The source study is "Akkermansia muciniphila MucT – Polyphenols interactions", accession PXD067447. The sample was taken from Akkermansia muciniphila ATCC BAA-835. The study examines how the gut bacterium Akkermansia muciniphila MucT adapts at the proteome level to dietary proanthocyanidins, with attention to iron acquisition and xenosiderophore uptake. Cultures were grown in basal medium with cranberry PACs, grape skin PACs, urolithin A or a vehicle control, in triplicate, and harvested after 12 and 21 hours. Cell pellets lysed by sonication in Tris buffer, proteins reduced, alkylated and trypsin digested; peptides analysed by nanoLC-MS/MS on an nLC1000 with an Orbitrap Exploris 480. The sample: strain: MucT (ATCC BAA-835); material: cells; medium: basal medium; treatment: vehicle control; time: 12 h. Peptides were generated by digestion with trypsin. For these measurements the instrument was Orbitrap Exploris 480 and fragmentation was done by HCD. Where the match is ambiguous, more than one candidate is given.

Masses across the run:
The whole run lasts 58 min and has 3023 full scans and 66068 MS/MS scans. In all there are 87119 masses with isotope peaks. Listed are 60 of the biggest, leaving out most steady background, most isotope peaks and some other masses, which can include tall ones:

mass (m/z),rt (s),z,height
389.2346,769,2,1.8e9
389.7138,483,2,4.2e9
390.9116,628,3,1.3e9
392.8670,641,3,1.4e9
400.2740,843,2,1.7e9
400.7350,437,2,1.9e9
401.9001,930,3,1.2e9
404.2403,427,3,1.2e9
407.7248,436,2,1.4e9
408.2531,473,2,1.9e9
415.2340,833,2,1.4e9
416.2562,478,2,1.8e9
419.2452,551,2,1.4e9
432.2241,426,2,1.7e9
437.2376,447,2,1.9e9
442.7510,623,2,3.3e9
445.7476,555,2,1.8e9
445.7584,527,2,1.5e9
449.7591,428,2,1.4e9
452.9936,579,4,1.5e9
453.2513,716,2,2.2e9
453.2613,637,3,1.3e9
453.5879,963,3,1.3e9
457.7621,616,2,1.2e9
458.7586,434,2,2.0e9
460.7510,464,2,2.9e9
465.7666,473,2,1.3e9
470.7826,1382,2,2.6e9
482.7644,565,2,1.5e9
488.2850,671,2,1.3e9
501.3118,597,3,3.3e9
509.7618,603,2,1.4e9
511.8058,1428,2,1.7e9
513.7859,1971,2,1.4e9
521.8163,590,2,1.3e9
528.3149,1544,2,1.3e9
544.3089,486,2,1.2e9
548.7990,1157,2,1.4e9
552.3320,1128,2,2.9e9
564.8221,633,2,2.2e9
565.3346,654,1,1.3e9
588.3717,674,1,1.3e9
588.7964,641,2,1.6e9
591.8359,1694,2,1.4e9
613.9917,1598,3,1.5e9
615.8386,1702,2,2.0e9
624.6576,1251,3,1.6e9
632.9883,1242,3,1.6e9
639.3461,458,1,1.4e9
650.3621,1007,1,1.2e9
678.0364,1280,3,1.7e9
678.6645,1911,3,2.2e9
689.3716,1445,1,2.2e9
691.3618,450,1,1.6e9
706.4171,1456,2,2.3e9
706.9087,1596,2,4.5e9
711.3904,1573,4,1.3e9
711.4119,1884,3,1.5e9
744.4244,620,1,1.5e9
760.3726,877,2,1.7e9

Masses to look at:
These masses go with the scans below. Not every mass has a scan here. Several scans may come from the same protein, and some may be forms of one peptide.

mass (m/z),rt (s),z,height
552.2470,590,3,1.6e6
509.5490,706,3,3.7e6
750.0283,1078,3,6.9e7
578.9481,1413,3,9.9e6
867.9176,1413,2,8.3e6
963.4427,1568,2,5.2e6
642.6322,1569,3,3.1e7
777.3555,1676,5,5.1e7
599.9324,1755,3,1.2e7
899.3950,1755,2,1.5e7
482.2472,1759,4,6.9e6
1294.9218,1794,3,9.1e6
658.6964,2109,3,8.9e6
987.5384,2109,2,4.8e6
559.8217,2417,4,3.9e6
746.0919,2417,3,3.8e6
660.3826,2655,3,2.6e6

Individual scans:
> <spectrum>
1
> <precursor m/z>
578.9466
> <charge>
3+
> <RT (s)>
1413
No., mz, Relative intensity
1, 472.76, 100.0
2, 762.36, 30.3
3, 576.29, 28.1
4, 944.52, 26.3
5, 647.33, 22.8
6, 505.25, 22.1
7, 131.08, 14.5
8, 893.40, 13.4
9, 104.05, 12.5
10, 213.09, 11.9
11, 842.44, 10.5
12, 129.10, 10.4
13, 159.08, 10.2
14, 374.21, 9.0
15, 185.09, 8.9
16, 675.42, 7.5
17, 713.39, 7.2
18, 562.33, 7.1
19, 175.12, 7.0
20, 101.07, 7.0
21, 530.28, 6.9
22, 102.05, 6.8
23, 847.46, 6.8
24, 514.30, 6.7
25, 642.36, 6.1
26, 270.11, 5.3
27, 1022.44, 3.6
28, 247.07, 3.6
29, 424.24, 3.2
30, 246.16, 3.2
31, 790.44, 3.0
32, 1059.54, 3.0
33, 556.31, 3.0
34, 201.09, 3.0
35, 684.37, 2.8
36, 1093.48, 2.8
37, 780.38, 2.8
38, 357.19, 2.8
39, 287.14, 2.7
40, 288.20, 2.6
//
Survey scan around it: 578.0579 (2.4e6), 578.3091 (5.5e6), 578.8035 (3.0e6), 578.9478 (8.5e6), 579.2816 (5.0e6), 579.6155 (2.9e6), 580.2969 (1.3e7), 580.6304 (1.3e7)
Labelled peaks:
mz,ion
175.12,y1
246.16,y2
374.21,y3
505.25,y4
576.29,y5
647.33,y6
762.36,y7
893.40,y8
1022.44,y9
1093.48,y10
159.08,b2
287.14,b3
514.30,b5
642.36,b6
713.39,b7
842.44,b8
270.11,b3-NH3
131.08,a2
201.09,AE internal
247.07,MD internal
101.07,Imm-Q
102.05,Imm-E
104.05,Imm-M
Possible sequences:
1) SAQKVQAEMDAAMQAR, 99%

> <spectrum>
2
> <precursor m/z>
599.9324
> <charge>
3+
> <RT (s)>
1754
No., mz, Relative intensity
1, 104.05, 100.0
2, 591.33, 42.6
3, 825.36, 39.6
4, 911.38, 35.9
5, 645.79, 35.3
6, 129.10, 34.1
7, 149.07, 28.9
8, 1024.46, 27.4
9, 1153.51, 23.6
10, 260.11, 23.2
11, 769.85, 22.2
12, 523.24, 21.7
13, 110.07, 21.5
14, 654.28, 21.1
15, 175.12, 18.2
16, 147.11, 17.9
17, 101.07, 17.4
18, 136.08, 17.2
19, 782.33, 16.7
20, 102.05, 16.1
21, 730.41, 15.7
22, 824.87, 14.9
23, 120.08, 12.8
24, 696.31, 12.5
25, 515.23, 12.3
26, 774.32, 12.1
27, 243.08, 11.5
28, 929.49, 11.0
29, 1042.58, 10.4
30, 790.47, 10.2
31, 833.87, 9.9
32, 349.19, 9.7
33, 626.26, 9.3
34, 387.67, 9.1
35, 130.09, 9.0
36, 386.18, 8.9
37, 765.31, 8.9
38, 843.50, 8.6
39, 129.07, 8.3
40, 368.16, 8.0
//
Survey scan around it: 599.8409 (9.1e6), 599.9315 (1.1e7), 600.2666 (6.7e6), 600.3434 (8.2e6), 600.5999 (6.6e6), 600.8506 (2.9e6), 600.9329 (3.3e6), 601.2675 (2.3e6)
Labelled peaks:
mz,ion
147.11,y1
349.19,y3
523.24,y4
654.28,y5
911.38,y7
1024.46,y8
1153.51,y9
645.79,y10 2+
696.31,y11 2+
769.85,y12 2+
833.87,y13 2+
260.11,b2
774.32,b6
387.67,b6 2+
129.10,y1-H2O
130.09,y1-NH3
765.31,y6-NH3
824.87,y13-H2O 2+
825.36,y13-NH3 2+
243.08,b2-NH3
386.18,FTH internal
515.23,FTHE internal
101.07,Imm-Q
102.05,Imm-E
104.05,Imm-M
110.07,Imm-H
120.08,Imm-F
Possible sequences:
1) MQFTHEIEQMC[Propionamide]CVK, 90%

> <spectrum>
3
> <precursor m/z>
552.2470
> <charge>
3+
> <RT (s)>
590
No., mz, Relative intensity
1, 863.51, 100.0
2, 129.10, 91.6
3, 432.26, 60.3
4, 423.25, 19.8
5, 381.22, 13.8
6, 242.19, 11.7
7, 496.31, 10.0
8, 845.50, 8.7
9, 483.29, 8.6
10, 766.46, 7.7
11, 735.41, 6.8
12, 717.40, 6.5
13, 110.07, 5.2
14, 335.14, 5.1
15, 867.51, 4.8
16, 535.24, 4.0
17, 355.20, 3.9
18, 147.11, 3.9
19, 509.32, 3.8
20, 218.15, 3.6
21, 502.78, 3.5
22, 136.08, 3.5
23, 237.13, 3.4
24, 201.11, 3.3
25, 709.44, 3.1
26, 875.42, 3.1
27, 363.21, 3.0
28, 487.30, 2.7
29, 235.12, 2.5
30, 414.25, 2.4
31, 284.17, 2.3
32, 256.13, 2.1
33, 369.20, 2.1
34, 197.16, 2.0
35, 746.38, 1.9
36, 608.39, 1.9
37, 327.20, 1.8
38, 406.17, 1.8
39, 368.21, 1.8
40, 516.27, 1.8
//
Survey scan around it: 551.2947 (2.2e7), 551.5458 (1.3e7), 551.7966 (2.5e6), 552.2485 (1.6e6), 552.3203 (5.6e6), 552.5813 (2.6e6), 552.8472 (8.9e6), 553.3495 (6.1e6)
Labelled peaks:
mz,ion
369.20,y3
516.27,y4
129.10,b2 2+
110.07,Imm-H
136.08,Imm-Y
Possible sequences:
1) KKYMDEDNDFHGR, 90%

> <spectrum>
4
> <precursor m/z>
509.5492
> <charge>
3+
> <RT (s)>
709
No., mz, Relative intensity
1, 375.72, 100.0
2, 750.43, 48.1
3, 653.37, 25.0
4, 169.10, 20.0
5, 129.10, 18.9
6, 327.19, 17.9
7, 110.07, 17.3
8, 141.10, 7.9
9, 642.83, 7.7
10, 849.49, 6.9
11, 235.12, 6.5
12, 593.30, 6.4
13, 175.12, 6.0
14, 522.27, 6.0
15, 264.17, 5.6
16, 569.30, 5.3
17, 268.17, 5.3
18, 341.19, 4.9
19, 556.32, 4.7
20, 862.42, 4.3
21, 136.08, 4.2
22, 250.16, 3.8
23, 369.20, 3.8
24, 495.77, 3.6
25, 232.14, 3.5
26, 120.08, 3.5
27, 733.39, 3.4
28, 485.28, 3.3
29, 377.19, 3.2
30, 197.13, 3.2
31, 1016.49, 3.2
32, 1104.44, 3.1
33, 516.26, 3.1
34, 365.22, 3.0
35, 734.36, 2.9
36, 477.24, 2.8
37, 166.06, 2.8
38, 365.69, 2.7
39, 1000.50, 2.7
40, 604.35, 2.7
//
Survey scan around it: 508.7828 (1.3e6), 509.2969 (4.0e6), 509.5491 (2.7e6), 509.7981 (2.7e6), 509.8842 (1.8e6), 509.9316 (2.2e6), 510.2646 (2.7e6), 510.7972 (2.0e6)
Labelled peaks:
mz,ion
175.12,y1
232.14,y2
369.20,y3
516.26,y4
1104.44,y9
264.17,a2
110.07,Imm-H
120.08,Imm-F
136.08,Imm-Y
Possible sequences:
1) KYMDEDNDFHGR, 90%
Looks chimeric with: APVPPAAAPAR, charge 2, m/z 509.30; its peaks: b2 169.10, b3 268.17, b4 365.22, y5 485.28, y6 556.32, b7 604.35, y7 653.37, y8 750.43, y9 849.49

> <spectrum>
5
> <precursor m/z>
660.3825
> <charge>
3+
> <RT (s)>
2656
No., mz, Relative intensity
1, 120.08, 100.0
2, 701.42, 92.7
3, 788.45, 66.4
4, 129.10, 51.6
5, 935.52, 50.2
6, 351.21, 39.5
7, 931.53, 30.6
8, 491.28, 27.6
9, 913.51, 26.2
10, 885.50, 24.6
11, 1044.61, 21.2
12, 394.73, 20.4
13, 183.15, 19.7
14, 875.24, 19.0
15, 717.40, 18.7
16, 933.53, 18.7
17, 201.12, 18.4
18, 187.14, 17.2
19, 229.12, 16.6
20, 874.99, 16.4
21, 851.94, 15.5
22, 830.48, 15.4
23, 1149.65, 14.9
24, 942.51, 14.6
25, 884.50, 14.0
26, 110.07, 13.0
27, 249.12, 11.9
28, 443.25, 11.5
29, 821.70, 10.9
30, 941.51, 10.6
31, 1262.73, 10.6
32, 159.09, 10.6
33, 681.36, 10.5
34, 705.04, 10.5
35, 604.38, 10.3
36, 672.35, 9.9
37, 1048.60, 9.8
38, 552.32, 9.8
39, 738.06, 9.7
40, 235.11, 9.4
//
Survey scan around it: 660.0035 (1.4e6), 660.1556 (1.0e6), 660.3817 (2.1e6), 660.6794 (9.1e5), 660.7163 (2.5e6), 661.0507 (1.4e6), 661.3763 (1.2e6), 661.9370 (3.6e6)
Labelled peaks:
mz,ion
491.28,y4
701.42,y6
351.21,y6 2+
788.45,y7
394.73,y7 2+
935.52,y8
1048.60,y9
1149.65,y10
1262.73,y11
933.53,y16 2+
229.12,b2
717.40,b6
830.48,b7
931.53,b8
1044.61,b9
129.10,y1-H2O
913.51,b8-H2O
201.12,a2
235.11,FS internal
120.08,Imm-F
Possible sequences:
1) LDFNKVLTLFSPISKEK, 99%

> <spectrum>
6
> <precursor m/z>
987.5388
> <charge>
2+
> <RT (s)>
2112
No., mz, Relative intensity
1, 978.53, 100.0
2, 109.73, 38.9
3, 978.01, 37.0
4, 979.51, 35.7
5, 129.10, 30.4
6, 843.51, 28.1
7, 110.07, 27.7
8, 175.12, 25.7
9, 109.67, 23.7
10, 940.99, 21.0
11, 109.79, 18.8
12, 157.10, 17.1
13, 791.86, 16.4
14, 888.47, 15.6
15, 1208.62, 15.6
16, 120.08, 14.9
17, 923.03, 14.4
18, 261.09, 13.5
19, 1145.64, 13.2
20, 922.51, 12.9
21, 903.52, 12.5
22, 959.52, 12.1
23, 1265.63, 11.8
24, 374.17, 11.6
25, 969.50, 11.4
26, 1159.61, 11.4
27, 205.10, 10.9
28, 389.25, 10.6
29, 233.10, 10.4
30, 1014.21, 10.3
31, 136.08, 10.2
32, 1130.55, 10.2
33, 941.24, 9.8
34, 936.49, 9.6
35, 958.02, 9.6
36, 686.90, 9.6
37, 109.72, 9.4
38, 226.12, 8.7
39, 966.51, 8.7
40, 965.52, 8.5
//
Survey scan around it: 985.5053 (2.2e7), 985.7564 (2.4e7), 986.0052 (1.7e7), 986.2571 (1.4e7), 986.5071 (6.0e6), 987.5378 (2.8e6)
Labelled peaks:
mz,ion
175.12,y1
389.25,y3
903.52,y8
686.90,y12 2+
261.09,b2
374.17,b3
233.10,a2
978.53,precursor-H2O 2+
Possible sequences:
1) MELIDNINKTLKGDLTR, 90%

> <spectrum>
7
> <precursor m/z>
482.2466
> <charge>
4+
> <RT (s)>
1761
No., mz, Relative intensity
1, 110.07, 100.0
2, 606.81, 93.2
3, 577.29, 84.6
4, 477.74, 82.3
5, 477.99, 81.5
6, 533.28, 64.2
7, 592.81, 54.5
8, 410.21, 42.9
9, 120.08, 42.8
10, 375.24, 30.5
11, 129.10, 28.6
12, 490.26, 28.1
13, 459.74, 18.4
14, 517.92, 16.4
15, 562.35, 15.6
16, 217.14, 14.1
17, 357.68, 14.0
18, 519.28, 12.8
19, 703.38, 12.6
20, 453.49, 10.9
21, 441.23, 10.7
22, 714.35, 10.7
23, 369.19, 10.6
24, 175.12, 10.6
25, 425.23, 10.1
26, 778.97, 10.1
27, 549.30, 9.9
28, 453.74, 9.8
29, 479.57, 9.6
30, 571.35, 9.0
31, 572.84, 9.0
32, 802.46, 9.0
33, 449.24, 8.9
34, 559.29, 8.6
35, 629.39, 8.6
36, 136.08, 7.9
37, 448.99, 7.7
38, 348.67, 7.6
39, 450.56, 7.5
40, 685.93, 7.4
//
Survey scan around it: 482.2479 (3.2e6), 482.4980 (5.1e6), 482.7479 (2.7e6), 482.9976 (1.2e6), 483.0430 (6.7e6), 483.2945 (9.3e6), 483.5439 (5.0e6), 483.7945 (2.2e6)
Labelled peaks:
mz,ion
175.12,y1
375.24,y3
490.26,y4
577.29,y5
714.35,y6
357.68,y6 2+
453.49,y14 4+
410.21,b6 2+
459.74,b7 2+
533.28,b8 2+
606.81,b9 2+
450.56,b10 3+
479.57,b11 3+
517.92,b12 3+
559.29,y5-H2O
348.67,y6-H2O 2+
477.74,precursor-H2O 4+
477.99,precursor-NH3 4+
110.07,Imm-H
120.08,Imm-F
136.08,Imm-Y
453.74,y14 4+ isotope
Possible sequences:
1) DRLRYDVFFHSDLSR, 99%

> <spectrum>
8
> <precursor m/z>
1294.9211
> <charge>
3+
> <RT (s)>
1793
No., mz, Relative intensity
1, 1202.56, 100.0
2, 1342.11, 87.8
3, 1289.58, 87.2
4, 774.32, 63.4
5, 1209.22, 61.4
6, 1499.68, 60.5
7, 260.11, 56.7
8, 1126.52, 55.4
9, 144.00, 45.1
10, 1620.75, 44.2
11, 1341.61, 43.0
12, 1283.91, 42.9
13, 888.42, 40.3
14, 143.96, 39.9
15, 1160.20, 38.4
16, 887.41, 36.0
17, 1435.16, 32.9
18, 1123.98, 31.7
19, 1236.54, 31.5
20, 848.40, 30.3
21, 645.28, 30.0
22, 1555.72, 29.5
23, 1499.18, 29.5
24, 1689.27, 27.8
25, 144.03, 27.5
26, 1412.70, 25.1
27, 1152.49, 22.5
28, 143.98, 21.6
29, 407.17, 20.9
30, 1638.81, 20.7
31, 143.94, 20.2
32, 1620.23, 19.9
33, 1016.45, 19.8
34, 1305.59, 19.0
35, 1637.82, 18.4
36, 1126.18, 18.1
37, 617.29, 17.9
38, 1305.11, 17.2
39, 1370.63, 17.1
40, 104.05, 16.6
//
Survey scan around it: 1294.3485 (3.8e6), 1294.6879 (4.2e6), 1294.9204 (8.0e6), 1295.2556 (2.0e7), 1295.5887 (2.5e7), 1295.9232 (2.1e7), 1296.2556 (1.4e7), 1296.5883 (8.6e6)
Labelled peaks: -
Possible sequences: no reliable match

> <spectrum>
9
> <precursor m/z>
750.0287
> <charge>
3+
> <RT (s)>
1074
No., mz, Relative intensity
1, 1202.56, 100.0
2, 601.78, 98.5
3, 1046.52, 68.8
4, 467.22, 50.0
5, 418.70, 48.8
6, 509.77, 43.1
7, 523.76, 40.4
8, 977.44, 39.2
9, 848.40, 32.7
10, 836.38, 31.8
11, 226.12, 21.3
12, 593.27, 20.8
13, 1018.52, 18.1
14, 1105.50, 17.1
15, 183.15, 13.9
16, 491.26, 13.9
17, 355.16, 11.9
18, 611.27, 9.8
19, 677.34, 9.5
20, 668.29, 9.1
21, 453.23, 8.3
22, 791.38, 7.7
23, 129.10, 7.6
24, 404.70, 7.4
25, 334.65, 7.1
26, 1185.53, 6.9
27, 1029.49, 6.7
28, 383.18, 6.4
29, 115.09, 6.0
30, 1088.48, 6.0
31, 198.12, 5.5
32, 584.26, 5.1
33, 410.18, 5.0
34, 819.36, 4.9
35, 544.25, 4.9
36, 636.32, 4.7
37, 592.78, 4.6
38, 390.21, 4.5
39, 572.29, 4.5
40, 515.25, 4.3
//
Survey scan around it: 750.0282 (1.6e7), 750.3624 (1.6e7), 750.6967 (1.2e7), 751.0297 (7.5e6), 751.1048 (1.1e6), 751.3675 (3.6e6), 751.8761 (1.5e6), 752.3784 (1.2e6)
Labelled peaks:
mz,ion
390.21,y3
491.26,y4
677.34,y5
791.38,y6
848.40,y7
977.44,y8
1105.50,y9
1202.56,y10
601.78,y10 2+
611.27,b5
668.29,b6
334.65,b6 2+
383.18,b7 2+
836.38,b8
418.70,b8 2+
467.22,b9 2+
1046.52,b10
523.76,b10 2+
572.29,b11 2+
636.32,b12 2+
1088.48,y9-NH3
544.25,y9-H2O 2+
1185.53,y10-NH3
592.78,y10-H2O 2+
819.36,b8-NH3
410.18,b8-NH3 2+
1029.49,b10-NH3
515.25,b10-NH3 2+
1018.52,a10
198.12,PQ-CO internal
226.12,PQ internal
355.16,PQE internal
Possible sequences:
1) KGC[Propionamide]NHGPAPIPQEGNWTQSR, 70%

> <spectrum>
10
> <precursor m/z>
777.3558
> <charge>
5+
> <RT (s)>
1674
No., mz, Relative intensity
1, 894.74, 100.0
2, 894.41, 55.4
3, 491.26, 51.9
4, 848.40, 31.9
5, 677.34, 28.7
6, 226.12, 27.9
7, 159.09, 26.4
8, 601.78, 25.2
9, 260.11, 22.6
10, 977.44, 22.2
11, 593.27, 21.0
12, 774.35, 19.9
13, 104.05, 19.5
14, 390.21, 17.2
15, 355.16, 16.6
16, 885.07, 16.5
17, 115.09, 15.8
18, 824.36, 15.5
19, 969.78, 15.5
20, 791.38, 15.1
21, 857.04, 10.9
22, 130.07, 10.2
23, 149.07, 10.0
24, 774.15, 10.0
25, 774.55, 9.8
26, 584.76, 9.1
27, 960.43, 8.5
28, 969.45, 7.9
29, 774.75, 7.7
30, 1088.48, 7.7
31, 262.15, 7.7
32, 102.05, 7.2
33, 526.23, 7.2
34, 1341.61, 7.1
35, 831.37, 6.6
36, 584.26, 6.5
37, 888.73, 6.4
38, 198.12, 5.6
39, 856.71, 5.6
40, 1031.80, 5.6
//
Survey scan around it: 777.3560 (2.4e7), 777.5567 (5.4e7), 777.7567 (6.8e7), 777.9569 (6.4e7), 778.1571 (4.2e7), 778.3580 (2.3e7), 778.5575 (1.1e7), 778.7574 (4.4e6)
Labelled peaks:
mz,ion
262.15,y2
390.21,y3
491.26,y4
677.34,y5
791.38,y6
848.40,y7
977.44,y8
601.78,y10 2+
260.11,b2
824.36,b22 3+
856.71,b23 3+
894.41,b24 3+
774.35,y6-NH3
831.37,y7-NH3
1088.48,y9-NH3
593.27,y10-NH3 2+
198.12,PQ-CO internal
226.12,PQ internal
355.16,PQE internal
526.23,PQEGN internal
102.05,Imm-E
104.05,Imm-M
159.09,Imm-W
857.04,b23 3+ isotope
894.74,b24 3+ isotope
Possible sequences:
1) MQFT[Dehydrated]HEIEQM[Oxidation]CCVKKGCNHGPAPIPQEGNWTQSR, 15%
2) MQFTHEIE[Dehydrated]QM[Oxidation]CCVKKGCNHGPAPIPQEGNWTQSR, 10%
3) MQFTHE[Dehydrated]IEQM[Oxidation]CCVKKGCNHGPAPIPQEGNWTQSR, 10%

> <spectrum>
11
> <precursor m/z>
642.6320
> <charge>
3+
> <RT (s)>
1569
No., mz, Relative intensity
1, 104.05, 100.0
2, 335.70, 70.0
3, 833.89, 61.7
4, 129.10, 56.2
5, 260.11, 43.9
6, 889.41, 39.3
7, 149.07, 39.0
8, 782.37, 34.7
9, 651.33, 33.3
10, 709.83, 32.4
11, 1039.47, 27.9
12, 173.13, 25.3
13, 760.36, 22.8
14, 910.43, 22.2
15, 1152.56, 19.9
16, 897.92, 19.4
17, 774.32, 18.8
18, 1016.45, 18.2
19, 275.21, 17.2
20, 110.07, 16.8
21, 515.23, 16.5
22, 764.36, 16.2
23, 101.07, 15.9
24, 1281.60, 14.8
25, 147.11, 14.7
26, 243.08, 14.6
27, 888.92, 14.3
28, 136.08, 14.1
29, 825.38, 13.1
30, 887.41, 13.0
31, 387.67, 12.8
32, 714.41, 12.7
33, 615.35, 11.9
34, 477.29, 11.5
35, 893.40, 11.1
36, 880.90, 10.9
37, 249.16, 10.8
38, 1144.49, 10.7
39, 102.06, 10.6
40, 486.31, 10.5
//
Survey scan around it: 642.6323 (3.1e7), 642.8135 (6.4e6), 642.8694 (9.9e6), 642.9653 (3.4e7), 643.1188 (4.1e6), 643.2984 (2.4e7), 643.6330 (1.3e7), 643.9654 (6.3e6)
Against scan 2, this peptide measures about 128.10 Da heavier. Recurring here: that scan's b2, b6, b6 2+ and y1. Shifted by that mass: scan 2's y3 to 477.29 (y4 here), y4 to 651.33 (y5 here), y5 to 782.37 (y6 here), y7 to 1039.47 (y8 here), y8 to 1152.56 (y9 here).
Labelled peaks:
mz,ion
147.11,y1
275.21,y2
477.29,y4
651.33,y5
782.37,y6
910.43,y7
1039.47,y8
1152.56,y9
1281.60,y10
709.83,y11 2+
760.36,y12 2+
833.89,y13 2+
897.92,y14 2+
260.11,b2
774.32,b6
387.67,b6 2+
887.41,b7
1016.45,b8
129.10,y1-H2O
893.40,y7-NH3
825.38,y13-NH3 2+
888.92,y14-H2O 2+
889.41,y14-NH3 2+
243.08,b2-NH3
515.23,FTHE internal
101.07,Imm-Q
102.06,Imm-E
104.05,Imm-M
110.07,Imm-H
Possible sequences:
1) MQFTHEIEQMC[Propionamide]CVKK, 90%

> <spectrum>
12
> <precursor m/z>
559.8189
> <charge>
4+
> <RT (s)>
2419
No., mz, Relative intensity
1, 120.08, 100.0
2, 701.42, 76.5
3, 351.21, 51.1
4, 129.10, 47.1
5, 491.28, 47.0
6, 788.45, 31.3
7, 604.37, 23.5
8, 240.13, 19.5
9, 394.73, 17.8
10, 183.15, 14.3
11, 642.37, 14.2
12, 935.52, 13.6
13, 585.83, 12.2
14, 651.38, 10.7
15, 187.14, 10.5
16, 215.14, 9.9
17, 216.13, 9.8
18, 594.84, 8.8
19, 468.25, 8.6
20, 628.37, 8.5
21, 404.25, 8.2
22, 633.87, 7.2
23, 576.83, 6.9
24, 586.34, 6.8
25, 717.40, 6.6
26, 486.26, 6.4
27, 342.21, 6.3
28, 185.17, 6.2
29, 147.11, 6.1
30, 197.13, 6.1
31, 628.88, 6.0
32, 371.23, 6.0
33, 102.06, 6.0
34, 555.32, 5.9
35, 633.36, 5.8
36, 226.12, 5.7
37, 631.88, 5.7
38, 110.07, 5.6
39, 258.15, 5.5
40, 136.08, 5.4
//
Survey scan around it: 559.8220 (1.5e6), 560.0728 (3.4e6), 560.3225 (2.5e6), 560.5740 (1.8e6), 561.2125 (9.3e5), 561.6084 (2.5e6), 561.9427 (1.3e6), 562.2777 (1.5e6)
Against scan 5, this peptide measures about 257.12 Da heavier. Shared peaks include that scan's y4, y6, y6 2+, y7, y7 2+ and y8.
Labelled peaks:
mz,ion
147.11,y1
404.25,y3
491.28,y4
604.37,y5
701.42,y6
351.21,y6 2+
788.45,y7
394.73,y7 2+
935.52,y8
631.88,y11 2+
258.15,b2
371.23,b3
486.26,b4
594.84,b10 2+
651.38,b11 2+
129.10,y1-H2O
342.21,y6-H2O 2+
240.13,b2-H2O
468.25,b4-H2O
585.83,b10-H2O 2+
642.37,b11-H2O 2+
102.06,a1
555.32,precursor-H2O 4+
187.14,LT-CO internal
197.13,LT-H2O internal
215.14,LT internal
216.13,SK internal
120.08,Imm-F
Possible sequences:
1) EKLDFNKVLTLFSPISKEK, 99%

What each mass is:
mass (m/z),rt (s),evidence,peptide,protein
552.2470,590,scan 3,KKYMDEDNDFHGR,Helicase domain protein (B2ULF3)
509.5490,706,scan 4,KYMDEDNDFHGR,Helicase domain protein (B2ULF3)
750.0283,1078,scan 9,KGC[Propionamide]NHGPAPIPQEGNWTQSR (uncertain),"NIF system FeS cluster assembly NifU N-terminal domain-containing protein (B2UNK0), if the peptide is right"
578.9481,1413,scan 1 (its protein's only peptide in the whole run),SAQKVQAEMDAAMQAR,Mucin-associated surface protein (MASP) (B2UQG4) (rests on one peptide)
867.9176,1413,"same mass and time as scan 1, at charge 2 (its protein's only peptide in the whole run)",SAQKVQAEMDAAMQAR,Mucin-associated surface protein (MASP) (B2UQG4) (rests on one peptide)
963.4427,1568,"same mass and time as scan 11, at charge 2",MQFTHEIEQMC[Propionamide]CVKK,NIF system FeS cluster assembly NifU N-terminal domain-containing protein (B2UNK0)
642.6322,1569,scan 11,MQFTHEIEQMC[Propionamide]CVKK,NIF system FeS cluster assembly NifU N-terminal domain-containing protein (B2UNK0)
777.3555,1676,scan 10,MQFT[Dehydrated]HEIEQM[Oxidation]CCVKKGCNHGPAPIPQEGNWTQSR (only a guess),"NIF system FeS cluster assembly NifU N-terminal domain-containing protein (B2UNK0), if the peptide is right"
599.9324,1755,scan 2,MQFTHEIEQMC[Propionamide]CVK,NIF system FeS cluster assembly NifU N-terminal domain-containing protein (B2UNK0)
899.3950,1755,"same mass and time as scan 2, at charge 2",MQFTHEIEQMC[Propionamide]CVK,NIF system FeS cluster assembly NifU N-terminal domain-containing protein (B2UNK0)
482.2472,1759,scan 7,DRLRYDVFFHSDLSR,Helicase domain protein (B2ULF3)
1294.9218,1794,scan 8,no label,-
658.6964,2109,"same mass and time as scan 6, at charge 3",MELIDNINKTLKGDLTR,Helicase domain protein (B2ULF3)
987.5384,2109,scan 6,MELIDNINKTLKGDLTR,Helicase domain protein (B2ULF3)
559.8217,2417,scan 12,EKLDFNKVLTLFSPISKEK,Helicase domain protein (B2ULF3)
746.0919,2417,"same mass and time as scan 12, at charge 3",EKLDFNKVLTLFSPISKEK,Helicase domain protein (B2ULF3)
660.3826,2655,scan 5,LDFNKVLTLFSPISKEK,Helicase domain protein (B2ULF3)

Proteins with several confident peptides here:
- Scans 2 and 11: 2 peptides of NIF system FeS cluster assembly NifU N-terminal domain-containing protein (Amuc_1902, B2UNK0). These scans cover residues 1-15 of its 230 residues. Scans 9 and 10 may belong here too.
- Scans 3, 4, 5, 6, 7 and 12: 6 peptides of Helicase domain protein (Amuc_1519, B2ULF3). These scans cover residues 1-17, 318-332, 549-561 and 754-772 of its 1078 residues.